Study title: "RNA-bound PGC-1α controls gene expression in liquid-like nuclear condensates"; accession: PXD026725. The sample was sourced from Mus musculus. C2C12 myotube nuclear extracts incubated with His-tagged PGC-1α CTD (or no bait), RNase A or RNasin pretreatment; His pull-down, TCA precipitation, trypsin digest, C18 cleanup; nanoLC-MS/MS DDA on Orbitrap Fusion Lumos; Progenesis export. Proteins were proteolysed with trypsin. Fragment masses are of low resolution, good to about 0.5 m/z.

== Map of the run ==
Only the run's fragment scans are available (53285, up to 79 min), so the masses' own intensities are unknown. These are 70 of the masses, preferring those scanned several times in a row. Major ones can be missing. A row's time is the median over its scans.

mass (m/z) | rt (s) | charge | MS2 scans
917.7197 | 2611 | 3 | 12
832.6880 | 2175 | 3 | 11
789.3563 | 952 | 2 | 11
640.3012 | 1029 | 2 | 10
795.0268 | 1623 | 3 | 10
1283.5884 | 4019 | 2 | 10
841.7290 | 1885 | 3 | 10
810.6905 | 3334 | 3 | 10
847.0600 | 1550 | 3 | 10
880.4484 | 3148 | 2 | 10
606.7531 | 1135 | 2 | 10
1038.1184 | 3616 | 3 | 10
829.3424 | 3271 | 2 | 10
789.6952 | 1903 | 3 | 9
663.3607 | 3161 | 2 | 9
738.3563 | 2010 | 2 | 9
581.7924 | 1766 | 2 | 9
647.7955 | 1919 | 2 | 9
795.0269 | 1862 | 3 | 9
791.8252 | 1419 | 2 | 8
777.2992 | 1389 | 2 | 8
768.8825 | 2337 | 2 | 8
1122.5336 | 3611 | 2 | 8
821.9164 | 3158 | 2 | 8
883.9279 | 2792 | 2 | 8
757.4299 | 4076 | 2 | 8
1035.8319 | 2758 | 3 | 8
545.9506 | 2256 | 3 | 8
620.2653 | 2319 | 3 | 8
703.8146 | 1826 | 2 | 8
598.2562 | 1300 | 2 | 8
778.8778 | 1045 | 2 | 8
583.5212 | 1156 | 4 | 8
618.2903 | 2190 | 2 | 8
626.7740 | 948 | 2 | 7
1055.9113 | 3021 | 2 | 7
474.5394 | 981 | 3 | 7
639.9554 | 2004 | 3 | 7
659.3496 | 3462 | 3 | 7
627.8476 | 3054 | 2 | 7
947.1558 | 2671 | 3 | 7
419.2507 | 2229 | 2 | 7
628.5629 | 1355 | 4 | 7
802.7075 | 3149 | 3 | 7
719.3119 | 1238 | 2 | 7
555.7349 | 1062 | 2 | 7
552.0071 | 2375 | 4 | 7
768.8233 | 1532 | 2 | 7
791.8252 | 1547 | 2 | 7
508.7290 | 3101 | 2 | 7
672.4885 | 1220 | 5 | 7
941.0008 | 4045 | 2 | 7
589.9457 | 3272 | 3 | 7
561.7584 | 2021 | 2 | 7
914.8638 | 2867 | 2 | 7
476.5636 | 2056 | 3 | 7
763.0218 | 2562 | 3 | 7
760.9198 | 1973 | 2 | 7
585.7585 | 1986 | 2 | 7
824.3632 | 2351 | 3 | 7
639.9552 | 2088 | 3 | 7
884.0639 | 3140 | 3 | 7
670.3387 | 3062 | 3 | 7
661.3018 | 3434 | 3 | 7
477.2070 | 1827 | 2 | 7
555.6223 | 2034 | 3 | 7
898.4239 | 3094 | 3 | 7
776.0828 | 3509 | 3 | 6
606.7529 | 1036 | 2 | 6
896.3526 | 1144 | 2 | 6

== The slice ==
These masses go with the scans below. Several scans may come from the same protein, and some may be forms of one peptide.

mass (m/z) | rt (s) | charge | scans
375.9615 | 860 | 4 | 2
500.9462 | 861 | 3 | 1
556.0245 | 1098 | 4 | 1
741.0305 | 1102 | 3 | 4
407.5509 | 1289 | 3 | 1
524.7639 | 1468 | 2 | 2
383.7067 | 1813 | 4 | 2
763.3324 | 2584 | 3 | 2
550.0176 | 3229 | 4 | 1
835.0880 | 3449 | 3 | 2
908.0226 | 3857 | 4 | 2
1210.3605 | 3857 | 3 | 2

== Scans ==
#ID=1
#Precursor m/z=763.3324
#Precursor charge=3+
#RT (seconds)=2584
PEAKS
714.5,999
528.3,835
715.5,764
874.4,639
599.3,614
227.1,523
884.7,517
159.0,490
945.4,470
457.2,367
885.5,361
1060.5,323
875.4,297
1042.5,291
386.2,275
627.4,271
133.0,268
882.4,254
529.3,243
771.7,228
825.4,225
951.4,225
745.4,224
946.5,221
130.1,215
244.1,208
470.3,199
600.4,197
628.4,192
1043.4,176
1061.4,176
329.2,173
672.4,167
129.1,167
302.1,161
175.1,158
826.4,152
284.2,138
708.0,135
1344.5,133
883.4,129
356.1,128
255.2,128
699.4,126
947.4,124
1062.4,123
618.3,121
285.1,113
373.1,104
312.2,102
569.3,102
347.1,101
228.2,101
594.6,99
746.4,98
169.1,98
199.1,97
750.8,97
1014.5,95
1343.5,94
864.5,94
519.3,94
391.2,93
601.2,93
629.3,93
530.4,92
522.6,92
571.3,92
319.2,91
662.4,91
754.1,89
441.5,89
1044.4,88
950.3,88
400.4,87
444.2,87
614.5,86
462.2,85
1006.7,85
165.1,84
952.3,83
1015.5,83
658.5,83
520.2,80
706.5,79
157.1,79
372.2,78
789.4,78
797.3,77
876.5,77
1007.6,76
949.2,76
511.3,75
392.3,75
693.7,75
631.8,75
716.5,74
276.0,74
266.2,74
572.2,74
Annotated peaks: 175.1 -> y1, 329.2 -> y3, 386.2 -> y4, 457.2 -> y5, 528.3 -> y6, 627.4 -> y7, 714.5 -> y8, 874.4 -> y9, 945.4 -> y10, 1060.5 -> y11, 244.1 -> b2, 470.3 -> b4, 599.3 -> b5, 825.4 -> b7, 882.4 -> b8, 1042.5 -> b9, 1343.5 -> b11, 672.4 -> b11²⁺, 708.0 -> b12²⁺, 157.1 -> y1-H2O, 312.2 -> y3-NH3, 511.3 -> y6-NH3, 227.1 -> b2-NH3, 571.3 -> a5, 159.0 -> immonium W, 529.3 -> y6 13C, 600.4 -> b5 13C, 826.4 -> b7 13C, 875.4 -> y9 13C, 883.4 -> b8 13C, 946.5 -> y10 13C, 1043.4 -> b9 13C, 1061.4 -> y11 13C
Rank 1: SRPEEPEGC(+57.02)WDAC(+57.02)SVAAGGPR
How sure: high
Source protein: Coiled-coil domain-containing protein 102A (Ccdc102a, Q3TMW1)

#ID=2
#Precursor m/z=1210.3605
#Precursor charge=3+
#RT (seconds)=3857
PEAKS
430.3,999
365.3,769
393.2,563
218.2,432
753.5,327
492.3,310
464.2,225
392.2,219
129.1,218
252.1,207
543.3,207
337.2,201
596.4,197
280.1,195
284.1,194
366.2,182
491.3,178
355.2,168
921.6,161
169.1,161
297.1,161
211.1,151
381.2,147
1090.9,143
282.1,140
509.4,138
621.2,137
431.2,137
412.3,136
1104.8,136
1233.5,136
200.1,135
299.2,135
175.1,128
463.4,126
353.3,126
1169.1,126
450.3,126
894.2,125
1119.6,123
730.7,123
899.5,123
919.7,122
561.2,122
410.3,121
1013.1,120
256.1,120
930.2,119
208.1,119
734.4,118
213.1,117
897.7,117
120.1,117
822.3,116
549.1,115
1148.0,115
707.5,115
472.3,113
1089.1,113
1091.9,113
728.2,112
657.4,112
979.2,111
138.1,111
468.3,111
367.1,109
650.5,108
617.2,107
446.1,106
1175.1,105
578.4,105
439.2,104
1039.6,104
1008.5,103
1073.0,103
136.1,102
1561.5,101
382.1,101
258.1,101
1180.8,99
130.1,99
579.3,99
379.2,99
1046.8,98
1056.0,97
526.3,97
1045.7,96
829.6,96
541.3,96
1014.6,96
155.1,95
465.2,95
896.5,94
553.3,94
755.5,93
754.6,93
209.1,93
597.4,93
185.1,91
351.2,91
Annotated peaks: 218.2 -> y2, 430.3 -> y4, 543.3 -> y5, 753.5 -> y7, 921.6 -> y9, 1119.6 -> y11, 899.5 -> y17²⁺, 1104.8 -> y21²⁺, 1233.5 -> y23²⁺, 297.1 -> b3, 410.3 -> b4, 509.4 -> b5, 596.4 -> b6, 129.1 -> y1-H2O, 412.3 -> y4-H2O, 208.1 -> b2-H2O, 280.1 -> b3-NH3, 393.2 -> b4-NH3, 491.3 -> b5-H2O, 492.3 -> b5-NH3, 578.4 -> b6-H2O, 526.3 -> y5-NH3 or b11²⁺, 431.2 -> y4 13C, 597.4 -> b6 13C, 754.6 -> y7 13C
Rank 1: QPALVSTPGLSIKEPVTLPTRPQVPTPAPLLPDAK
How sure: fairly high
Source protein: Max-binding protein MNT (Mnt, O08789)

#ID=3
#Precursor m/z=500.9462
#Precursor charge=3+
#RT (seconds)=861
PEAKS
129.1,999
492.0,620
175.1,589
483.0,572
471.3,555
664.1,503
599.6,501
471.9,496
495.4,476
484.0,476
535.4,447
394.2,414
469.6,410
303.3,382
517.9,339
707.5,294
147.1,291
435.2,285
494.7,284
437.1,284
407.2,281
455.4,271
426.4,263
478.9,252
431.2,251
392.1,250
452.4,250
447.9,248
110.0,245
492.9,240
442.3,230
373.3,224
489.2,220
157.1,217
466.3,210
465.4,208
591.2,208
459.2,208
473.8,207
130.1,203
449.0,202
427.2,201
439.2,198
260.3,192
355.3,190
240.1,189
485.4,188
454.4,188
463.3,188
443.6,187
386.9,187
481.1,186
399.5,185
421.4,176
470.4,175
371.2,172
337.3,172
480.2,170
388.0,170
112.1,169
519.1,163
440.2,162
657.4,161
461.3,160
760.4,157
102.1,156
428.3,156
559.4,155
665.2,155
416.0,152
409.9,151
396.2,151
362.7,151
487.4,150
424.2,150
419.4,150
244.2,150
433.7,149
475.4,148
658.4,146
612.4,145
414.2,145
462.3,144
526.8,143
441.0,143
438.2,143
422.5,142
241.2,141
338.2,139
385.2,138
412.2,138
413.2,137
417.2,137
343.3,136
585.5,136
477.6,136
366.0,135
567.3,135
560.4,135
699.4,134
Annotated peaks: 657.4 -> y7, 535.4 -> y10²⁺, 599.6 -> y11²⁺, 707.5 -> y13²⁺, 147.1 -> a2, 175.1 -> y1 or b2, 471.3 -> y9²⁺ or b8²⁺, 664.1 -> y12²⁺ or b13²⁺
Rank 1: SSEQKKRPGGIGTR
How sure: high
Source protein: Max-binding protein MNT (Mnt, O08789)

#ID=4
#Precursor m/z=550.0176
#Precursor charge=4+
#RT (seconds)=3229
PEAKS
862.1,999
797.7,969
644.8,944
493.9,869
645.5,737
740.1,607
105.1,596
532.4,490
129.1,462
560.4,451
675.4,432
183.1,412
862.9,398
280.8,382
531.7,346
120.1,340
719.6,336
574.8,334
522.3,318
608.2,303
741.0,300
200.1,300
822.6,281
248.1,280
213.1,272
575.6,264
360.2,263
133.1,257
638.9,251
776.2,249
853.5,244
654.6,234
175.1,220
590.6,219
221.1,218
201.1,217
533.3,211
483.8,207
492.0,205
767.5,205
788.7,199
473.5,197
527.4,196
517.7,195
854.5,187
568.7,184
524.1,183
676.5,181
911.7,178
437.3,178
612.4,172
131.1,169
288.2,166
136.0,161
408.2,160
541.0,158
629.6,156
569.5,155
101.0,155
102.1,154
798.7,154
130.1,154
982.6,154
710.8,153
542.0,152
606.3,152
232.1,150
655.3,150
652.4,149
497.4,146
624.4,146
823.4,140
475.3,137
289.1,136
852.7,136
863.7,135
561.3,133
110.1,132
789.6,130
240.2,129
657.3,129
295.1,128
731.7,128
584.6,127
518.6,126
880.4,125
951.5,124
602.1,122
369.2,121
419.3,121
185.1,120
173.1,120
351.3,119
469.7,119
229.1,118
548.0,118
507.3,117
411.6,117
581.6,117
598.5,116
Annotated peaks: 175.1 -> y1, 232.1 -> y2, 473.5 -> y4, 560.4 -> y5, 280.8 -> y5²⁺, 675.4 -> y6, 822.6 -> y7, 982.6 -> y8, 527.4 -> y9²⁺, 740.1 -> y13²⁺, 493.9 -> y13³⁺, 797.7 -> y14²⁺, 862.1 -> y15²⁺, 911.7 -> y16²⁺, 248.1 -> b2, 475.3 -> b4, 608.2 -> b11²⁺ or y16³⁺, 120.1 -> immonium F, 561.3 -> y5 13C, 676.5 -> y6 13C, 823.4 -> y7 13C
Rank 1: SC(+57.02)QVEN(+0.98)GRVIAC(+57.02)FDSLKGR
How sure: fairly high
Source protein: Muscleblind-like protein 1 (Mbnl1, Q9JKP5) (or a close relative)

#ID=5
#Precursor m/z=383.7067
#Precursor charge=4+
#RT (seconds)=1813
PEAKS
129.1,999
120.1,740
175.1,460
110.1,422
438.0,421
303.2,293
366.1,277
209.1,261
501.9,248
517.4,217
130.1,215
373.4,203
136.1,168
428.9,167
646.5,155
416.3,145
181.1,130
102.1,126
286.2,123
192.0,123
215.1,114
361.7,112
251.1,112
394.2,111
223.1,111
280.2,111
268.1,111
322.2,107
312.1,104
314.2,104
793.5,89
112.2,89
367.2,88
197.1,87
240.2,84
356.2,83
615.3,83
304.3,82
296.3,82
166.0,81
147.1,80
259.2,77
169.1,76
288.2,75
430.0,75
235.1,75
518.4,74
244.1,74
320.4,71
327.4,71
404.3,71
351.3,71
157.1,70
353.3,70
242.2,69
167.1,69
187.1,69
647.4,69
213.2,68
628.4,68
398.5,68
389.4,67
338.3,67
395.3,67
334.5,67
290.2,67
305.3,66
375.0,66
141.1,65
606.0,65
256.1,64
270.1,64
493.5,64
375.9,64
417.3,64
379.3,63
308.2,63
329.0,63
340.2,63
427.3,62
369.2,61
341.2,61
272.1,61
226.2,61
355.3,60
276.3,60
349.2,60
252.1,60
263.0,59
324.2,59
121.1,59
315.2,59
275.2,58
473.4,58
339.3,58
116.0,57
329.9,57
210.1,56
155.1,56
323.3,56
Annotated peaks: 175.1 -> y1, 303.2 -> y2, 416.3 -> y3, 517.4 -> y4, 646.5 -> y5, 793.5 -> y6, 209.1 -> b2, 322.2 -> b3, 615.3 -> b10²⁺, 286.2 -> y2-NH3, 628.4 -> y5-H2O, 181.1 -> a2, 110.1 -> immonium H, 120.1 -> immonium F, 518.4 -> y4 13C, 647.4 -> y5 13C
Rank 1: AHLKEC(+57.02)FETLKR
How sure: high
Source protein: Max-binding protein MNT (Mnt, O08789)

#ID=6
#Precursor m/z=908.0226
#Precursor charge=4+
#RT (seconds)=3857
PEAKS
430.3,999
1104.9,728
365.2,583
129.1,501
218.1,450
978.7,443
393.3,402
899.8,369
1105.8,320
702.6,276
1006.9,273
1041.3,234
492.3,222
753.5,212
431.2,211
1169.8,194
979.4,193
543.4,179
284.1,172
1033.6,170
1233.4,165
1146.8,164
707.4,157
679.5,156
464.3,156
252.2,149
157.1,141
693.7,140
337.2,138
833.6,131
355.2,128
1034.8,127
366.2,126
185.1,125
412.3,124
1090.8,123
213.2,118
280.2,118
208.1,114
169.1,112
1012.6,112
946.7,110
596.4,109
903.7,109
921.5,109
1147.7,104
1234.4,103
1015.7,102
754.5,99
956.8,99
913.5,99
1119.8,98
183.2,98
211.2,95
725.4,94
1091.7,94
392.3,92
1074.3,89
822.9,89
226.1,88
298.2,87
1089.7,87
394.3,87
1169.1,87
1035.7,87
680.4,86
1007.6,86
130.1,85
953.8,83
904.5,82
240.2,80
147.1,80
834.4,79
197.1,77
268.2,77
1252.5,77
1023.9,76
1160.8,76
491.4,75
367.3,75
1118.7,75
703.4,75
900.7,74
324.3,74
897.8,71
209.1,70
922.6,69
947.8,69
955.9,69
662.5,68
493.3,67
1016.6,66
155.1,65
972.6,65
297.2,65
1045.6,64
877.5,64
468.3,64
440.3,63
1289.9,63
Same neutral mass as scan 2, in a different charge state and at about the same time. Recurring here: that scan's y4, y5, y7, y9, y11, y17²⁺, y21²⁺ and y23²⁺.
Annotated peaks: 147.1 -> y1, 218.1 -> y2, 430.3 -> y4, 543.4 -> y5, 753.5 -> y7, 921.5 -> y9, 1119.8 -> y11, 899.8 -> y17²⁺, 1104.9 -> y21²⁺, 1169.1 -> y22²⁺, 1233.4 -> y23²⁺, 1289.9 -> y24²⁺, 978.7 -> y28³⁺, 1041.3 -> y30³⁺, 1074.3 -> y31³⁺, 226.1 -> b2, 297.2 -> b3, 596.4 -> b6, 1015.7 -> b20²⁺, 129.1 -> y1-H2O, 412.3 -> y4-H2O, 208.1 -> b2-H2O, 280.2 -> b3-NH3, 392.3 -> b4-H2O, 393.3 -> b4-NH3, 491.4 -> b5-H2O, 492.3 -> b5-NH3, 833.6 -> b9-H2O, 946.7 -> b10-H2O, 1033.6 -> b11-H2O, 1006.9 -> y19²⁺ or b20-H2O²⁺, 394.3 -> b4-NH3 13C, 431.2 -> y4 13C, 493.3 -> b5-NH3 13C, 754.5 -> y7 13C, 922.6 -> y9 13C, 947.8 -> b10-H2O 13C, 1034.8 -> b11-H2O 13C
Rank 1: QPALVSTPGLSIKEPVTLPTRPQVPTPAPLLPDAK
How sure: high
Source protein: Max-binding protein MNT (Mnt, O08789)

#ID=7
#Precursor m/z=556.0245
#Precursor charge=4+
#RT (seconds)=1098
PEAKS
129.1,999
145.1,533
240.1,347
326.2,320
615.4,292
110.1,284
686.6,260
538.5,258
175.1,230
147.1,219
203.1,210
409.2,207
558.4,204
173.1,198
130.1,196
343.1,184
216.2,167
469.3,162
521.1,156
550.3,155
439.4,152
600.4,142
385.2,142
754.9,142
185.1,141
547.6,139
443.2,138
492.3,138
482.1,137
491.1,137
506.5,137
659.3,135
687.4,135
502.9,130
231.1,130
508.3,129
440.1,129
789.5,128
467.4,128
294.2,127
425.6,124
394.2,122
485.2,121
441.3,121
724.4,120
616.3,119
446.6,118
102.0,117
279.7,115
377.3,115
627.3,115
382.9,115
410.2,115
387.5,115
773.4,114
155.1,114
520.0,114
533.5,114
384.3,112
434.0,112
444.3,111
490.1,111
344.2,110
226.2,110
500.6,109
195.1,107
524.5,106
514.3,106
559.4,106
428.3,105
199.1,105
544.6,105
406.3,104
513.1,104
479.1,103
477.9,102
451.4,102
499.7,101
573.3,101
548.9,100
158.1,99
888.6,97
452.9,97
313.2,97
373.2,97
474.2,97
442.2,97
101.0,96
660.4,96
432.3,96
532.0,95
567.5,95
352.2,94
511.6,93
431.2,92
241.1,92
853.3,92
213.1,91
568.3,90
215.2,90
Annotated peaks: 147.1 -> y1, 558.4 -> y5, 615.4 -> y6, 773.4 -> y8, 888.6 -> y9, 173.1 -> b2, 129.1 -> y1-H2O, 155.1 -> b2-H2O, 385.2 -> b4-H2O, 145.1 -> a2, 616.3 -> y6 13C
Rank 1: TATEC(+57.02)ASKPGTTQDSAGPSKVK
How sure: high
Source protein: Replication termination factor 2 (Rtf2, Q99K95)

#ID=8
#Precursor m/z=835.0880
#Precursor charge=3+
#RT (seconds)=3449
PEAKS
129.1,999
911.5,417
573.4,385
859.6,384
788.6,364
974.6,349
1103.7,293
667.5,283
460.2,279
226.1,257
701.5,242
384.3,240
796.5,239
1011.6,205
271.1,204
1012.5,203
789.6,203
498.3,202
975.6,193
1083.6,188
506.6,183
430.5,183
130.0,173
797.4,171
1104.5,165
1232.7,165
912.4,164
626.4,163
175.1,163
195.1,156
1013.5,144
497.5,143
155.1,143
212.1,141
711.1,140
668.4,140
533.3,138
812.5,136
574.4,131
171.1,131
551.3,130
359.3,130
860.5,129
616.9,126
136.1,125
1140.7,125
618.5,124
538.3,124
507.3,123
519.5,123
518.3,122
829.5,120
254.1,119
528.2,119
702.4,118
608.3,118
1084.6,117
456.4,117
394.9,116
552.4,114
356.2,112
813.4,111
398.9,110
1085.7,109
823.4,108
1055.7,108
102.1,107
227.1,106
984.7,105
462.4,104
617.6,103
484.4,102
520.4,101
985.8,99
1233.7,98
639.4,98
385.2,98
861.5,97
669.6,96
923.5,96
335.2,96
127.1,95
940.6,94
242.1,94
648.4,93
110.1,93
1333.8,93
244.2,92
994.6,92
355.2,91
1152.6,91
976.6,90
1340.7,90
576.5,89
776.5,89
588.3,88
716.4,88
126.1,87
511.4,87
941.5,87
Annotated peaks: 175.1 -> y1, 359.3 -> y3, 460.2 -> y4, 573.4 -> y5, 701.5 -> y6, 788.6 -> y7, 394.9 -> y7²⁺, 859.6 -> y8, 974.6 -> y9, 1103.7 -> y10, 1232.7 -> y11, 616.9 -> y11²⁺, 1333.8 -> y12, 711.1 -> y13²⁺, 271.1 -> b2, 136.1 -> b2²⁺, 384.3 -> b3, 796.5 -> b6, 398.9 -> b6²⁺, 911.5 -> b7, 456.4 -> b7²⁺, 1083.6 -> b9, 254.1 -> b2-NH3, 1152.6 -> b10-H2O, 356.2 -> a3, 639.4 -> a5, 667.5 -> b5 or y12²⁺, 574.4 -> y5 13C, 702.4 -> y6 13C, 789.6 -> y7 13C, 860.5 -> y8 13C, 912.4 -> b7 13C, 975.6 -> y9 13C, 1084.6 -> b9 13C, 1104.5 -> y10 13C, 1233.7 -> y11 13C
Rank 1: NRLPWEDTASTEEDASKLTALR
How sure: high
Source protein: Coiled-coil domain-containing protein 102A (Ccdc102a, Q3TMW1)

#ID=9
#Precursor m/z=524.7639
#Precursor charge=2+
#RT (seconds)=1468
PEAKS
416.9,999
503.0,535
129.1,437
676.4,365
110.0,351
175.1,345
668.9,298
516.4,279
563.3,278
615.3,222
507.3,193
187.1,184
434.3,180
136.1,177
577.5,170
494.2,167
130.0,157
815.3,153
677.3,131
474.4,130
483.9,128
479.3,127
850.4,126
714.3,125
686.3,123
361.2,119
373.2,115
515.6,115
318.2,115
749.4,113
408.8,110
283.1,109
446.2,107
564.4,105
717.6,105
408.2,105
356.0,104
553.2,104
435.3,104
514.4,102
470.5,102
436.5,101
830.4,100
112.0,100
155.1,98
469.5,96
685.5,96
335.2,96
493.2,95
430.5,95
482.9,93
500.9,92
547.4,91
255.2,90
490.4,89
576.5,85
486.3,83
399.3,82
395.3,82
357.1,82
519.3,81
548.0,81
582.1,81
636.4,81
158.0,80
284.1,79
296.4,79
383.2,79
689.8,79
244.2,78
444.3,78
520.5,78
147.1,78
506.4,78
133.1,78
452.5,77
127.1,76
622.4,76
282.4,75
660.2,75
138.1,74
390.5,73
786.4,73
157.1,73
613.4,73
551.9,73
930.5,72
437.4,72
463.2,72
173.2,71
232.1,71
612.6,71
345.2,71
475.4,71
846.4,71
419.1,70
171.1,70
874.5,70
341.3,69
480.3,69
Annotated peaks: 175.1 -> y1, 335.2 -> y2, 434.3 -> y3, 563.3 -> y4, 676.4 -> y5, 416.9 -> y6²⁺, 474.4 -> y7²⁺, 373.2 -> b3, 486.3 -> b4, 615.3 -> b5, 714.3 -> b6, 874.5 -> b7, 157.1 -> y1-H2O, 930.5 -> y7-NH3, 345.2 -> a3, 846.4 -> a7, 564.4 -> y4 13C, 677.3 -> y5 13C
Rank 1: TDRLEVC(+57.02)R
How sure: fairly high
Source protein: Muscleblind-like protein 1 (Mbnl1, Q9JKP5) (or a close relative)

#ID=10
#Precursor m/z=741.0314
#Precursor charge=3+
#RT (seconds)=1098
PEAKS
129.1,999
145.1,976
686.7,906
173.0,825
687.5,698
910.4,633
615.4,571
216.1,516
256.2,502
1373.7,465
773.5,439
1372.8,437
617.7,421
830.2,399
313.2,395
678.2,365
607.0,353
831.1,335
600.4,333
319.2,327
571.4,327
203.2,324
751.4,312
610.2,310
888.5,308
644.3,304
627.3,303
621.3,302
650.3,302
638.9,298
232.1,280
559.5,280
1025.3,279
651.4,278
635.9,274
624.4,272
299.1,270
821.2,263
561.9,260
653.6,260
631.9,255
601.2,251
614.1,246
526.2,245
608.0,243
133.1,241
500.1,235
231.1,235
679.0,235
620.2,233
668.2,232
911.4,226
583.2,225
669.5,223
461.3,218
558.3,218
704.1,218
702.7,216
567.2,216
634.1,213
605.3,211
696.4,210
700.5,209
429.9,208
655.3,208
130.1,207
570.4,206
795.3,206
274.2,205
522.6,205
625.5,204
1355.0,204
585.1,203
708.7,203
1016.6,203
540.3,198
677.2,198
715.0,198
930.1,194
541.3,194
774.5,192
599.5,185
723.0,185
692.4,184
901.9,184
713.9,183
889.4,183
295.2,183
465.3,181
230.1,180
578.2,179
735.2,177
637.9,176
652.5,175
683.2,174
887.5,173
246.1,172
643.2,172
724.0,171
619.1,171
The same neutral mass as scan 7, at another charge and at about the same time. Shared peaks include that scan's b2, y5, y6, y8 and y9.
Annotated peaks: 461.3 -> y4, 231.1 -> y4²⁺, 558.3 -> y5, 615.4 -> y6, 773.5 -> y8, 888.5 -> y9, 1016.6 -> y10, 559.5 -> y11²⁺, 610.2 -> y12²⁺, 1372.8 -> y14, 686.7 -> y14²⁺, 830.2 -> y17²⁺, 910.4 -> y18²⁺, 607.0 -> y18³⁺, 650.3 -> y19³⁺, 1025.3 -> y20²⁺, 173.0 -> b2, 274.2 -> b3, 129.1 -> y1-H2O, 145.1 -> a2, 246.1 -> y2 or a3, 735.2 -> precursor-H2O³⁺, 774.5 -> y8 13C, 889.4 -> y9 13C, 1373.7 -> y14 13C
Rank 1: TATEC(+57.02)ASKPGTTQDSAGPSKVK
How sure: high
Source protein: Replication termination factor 2 (Rtf2, Q99K95)

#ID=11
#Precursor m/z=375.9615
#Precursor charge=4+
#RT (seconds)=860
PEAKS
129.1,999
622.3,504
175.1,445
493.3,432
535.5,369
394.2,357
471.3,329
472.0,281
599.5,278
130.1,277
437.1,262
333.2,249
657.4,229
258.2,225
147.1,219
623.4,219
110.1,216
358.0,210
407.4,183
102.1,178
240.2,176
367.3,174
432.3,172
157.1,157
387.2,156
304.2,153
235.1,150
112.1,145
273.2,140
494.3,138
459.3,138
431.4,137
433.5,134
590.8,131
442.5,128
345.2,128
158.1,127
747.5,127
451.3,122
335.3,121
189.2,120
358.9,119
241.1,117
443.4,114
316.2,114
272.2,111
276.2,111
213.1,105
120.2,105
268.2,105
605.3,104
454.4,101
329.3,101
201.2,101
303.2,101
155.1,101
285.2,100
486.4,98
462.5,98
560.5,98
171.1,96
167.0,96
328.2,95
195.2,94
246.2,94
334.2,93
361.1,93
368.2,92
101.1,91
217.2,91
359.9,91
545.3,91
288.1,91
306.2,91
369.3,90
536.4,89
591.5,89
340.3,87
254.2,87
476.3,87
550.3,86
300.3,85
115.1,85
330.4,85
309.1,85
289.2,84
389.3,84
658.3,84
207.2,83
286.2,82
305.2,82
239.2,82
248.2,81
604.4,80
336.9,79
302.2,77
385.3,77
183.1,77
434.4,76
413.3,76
Same neutral mass as scan 3, in a different charge state and at about the same time. The peaks in common include that scan's y7, y10²⁺ and y11²⁺.
Annotated peaks: 276.2 -> y2, 333.2 -> y3, 657.4 -> y7, 329.3 -> y7²⁺, 407.4 -> y8²⁺, 535.5 -> y10²⁺, 599.5 -> y11²⁺, 304.2 -> b3, 258.2 -> y2-H2O, 316.2 -> y3-NH3, 147.1 -> a2, 157.1 -> b2-H2O or y1-H2O, 175.1 -> y1 or b2, 471.3 -> y9²⁺ or b8²⁺, 658.3 -> y7 13C
Rank 1: SSEQKKRPGGIGTR
How sure: high
Source protein: Max-binding protein MNT (Mnt, O08789)

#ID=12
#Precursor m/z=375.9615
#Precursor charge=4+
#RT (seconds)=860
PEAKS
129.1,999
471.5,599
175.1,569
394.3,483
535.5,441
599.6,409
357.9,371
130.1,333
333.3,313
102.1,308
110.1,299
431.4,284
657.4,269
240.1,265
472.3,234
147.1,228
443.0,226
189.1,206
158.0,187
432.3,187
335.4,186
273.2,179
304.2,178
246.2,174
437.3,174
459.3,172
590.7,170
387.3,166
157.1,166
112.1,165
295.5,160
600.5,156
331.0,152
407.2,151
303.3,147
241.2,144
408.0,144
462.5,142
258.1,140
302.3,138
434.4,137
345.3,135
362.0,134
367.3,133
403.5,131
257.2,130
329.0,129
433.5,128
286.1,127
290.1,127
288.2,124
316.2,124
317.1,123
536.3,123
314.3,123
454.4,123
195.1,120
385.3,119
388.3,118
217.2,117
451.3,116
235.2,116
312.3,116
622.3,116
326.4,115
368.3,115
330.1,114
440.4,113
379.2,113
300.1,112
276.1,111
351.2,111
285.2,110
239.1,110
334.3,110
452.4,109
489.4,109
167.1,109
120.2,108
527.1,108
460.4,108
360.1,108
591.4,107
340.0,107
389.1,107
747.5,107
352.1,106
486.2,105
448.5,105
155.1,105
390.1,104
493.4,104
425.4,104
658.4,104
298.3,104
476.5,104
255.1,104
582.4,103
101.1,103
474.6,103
Same precursor as scan 11 and at about the same time. The peaks in common include that scan's b3, y3, y7, y10²⁺ and y11²⁺.
Annotated peaks: 333.3 -> y3, 657.4 -> y7, 535.5 -> y10²⁺, 599.6 -> y11²⁺, 304.2 -> b3, 286.1 -> b3-H2O, 157.1 -> b2-H2O or y1-H2O, 175.1 -> y1 or b2, 276.1 -> y2 or a3, 471.5 -> y9²⁺ or b8²⁺, 658.4 -> y7 13C
Rank 1: SSEQKKRPGGIGTR
How sure: high
Source protein: Max-binding protein MNT (Mnt, O08789)

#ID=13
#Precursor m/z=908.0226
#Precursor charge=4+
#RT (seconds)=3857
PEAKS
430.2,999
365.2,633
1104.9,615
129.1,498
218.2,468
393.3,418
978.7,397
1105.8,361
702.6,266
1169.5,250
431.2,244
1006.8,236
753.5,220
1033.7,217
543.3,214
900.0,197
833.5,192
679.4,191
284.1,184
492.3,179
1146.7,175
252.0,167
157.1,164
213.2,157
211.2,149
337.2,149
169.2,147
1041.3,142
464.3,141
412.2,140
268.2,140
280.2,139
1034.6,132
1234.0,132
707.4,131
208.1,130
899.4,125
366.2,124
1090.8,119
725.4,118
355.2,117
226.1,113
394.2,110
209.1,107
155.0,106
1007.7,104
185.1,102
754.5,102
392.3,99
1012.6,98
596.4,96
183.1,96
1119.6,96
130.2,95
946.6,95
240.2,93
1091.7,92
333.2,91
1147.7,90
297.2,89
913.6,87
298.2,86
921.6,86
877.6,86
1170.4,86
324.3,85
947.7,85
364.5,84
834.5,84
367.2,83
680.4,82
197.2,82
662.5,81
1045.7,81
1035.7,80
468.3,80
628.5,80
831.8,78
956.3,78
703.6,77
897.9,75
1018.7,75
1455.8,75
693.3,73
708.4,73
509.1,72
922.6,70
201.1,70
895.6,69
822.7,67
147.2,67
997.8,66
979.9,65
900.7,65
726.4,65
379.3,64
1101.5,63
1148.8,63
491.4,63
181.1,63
Same precursor as scan 6 and at about the same time. Recurring here: that scan's y7, y9, y11, y17²⁺, y21²⁺, y22²⁺, y28³⁺ and y30³⁺.
Annotated peaks: 147.2 -> y1, 218.2 -> y2, 333.2 -> y3, 430.2 -> y4, 543.3 -> y5, 753.5 -> y7, 921.6 -> y9, 1119.6 -> y11, 900.0 -> y17²⁺, 1104.9 -> y21²⁺, 1169.5 -> y22²⁺, 822.7 -> y23³⁺, 978.7 -> y28³⁺, 1041.3 -> y30³⁺, 226.1 -> b2, 297.2 -> b3, 509.1 -> b5, 596.4 -> b6, 129.1 -> y1-H2O, 201.1 -> y2-NH3, 412.2 -> y4-H2O, 997.8 -> y19-H2O²⁺, 208.1 -> b2-H2O, 280.2 -> b3-NH3, 392.3 -> b4-H2O, 393.3 -> b4-NH3, 491.4 -> b5-H2O, 492.3 -> b5-NH3, 679.4 -> b7-H2O, 833.5 -> b9-H2O, 946.6 -> b10-H2O, 1033.7 -> b11-H2O, 1146.7 -> b12-H2O, 1006.8 -> y19²⁺ or b20-H2O²⁺, 394.2 -> b4-NH3 13C, 431.2 -> y4 13C, 754.5 -> y7 13C, 1034.6 -> b11-H2O 13C, 1147.7 -> b12-H2O 13C
Rank 1: QPALVSTPGLSIKEPVTLPTRPQVPTPAPLLPDAK
How sure: high
Source protein: Max-binding protein MNT (Mnt, O08789)

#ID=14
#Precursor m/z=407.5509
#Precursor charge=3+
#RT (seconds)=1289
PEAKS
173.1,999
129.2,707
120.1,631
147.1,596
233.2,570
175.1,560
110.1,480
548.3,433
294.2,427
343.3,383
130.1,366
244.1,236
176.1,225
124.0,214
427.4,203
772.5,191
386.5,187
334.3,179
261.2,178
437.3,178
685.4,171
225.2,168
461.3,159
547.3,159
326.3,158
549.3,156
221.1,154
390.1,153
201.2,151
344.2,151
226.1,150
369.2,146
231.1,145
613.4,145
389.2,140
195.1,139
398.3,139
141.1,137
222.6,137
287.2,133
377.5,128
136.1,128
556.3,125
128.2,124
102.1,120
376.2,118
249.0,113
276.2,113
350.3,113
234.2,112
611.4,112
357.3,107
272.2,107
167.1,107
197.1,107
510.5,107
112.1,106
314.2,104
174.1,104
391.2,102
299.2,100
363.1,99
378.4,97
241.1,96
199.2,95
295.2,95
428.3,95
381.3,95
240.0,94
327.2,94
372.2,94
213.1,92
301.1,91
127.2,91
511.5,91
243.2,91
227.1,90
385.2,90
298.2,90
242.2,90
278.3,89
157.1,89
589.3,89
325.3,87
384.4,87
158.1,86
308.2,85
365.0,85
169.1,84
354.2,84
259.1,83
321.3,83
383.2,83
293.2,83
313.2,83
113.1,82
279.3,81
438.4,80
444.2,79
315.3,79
Annotated peaks: 175.1 -> y1, 461.3 -> y4, 548.3 -> y5, 685.4 -> y6, 343.3 -> y6²⁺, 772.5 -> y7, 437.3 -> y8²⁺, 201.2 -> b2, 444.2 -> y4-NH3, 173.1 -> a2, 110.1 -> immonium H, 120.1 -> immonium F, 549.3 -> y5 13C
Rank 1: SIFTSHSSAKR
How sure: high
Source protein: Replication termination factor 2 (Rtf2, Q99K95)

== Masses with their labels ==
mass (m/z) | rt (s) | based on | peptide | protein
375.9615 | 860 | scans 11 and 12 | SSEQKKRPGGIGTR | Mnt
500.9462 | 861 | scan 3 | SSEQKKRPGGIGTR | Mnt
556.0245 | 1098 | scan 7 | TATEC(+57.02)ASKPGTTQDSAGPSKVK | Rtf2
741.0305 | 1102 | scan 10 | TATEC(+57.02)ASKPGTTQDSAGPSKVK | Rtf2
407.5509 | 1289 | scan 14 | SIFTSHSSAKR | Rtf2
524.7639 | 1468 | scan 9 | TDRLEVC(+57.02)R | Mbnl1 (or a close relative)
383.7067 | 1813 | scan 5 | AHLKEC(+57.02)FETLKR | Mnt
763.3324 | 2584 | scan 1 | SRPEEPEGC(+57.02)WDAC(+57.02)SVAAGGPR | Ccdc102a
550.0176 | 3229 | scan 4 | SC(+57.02)QVEN(+0.98)GRVIAC(+57.02)FDSLKGR | Mbnl1 (or a close relative)
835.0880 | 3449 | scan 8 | NRLPWEDTASTEEDASKLTALR | Ccdc102a
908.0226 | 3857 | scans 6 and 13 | QPALVSTPGLSIKEPVTLPTRPQVPTPAPLLPDAK | Mnt
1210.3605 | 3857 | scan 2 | QPALVSTPGLSIKEPVTLPTRPQVPTPAPLLPDAK | Mnt

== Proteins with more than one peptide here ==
- Scans 1 and 8: 2 peptides of Coiled-coil domain-containing protein 102A (Ccdc102a, Q3TMW1). These scans cover residues 205-225 and 234-255 of its 549 residues.
- Scans 2, 3, 5, 6, 11, 12 and 13: 3 peptides of Max-binding protein MNT (Mnt, O08789). These scans cover residues 122-156, 211-224 and 236-247 of its 591 residues.
- Scans 4 and 9: 2 peptides of Muscleblind-like protein 1 (Mbnl1, Q9JKP5). These scans cover residues 42-60 and 178-185 of its 341 residues. Each could also come from a close relative.
- Scans 7, 10 and 14: 2 peptides of Replication termination factor 2 (Rtf2, Q99K95). These scans cover residues 204-225 and 281-291 of its 307 residues.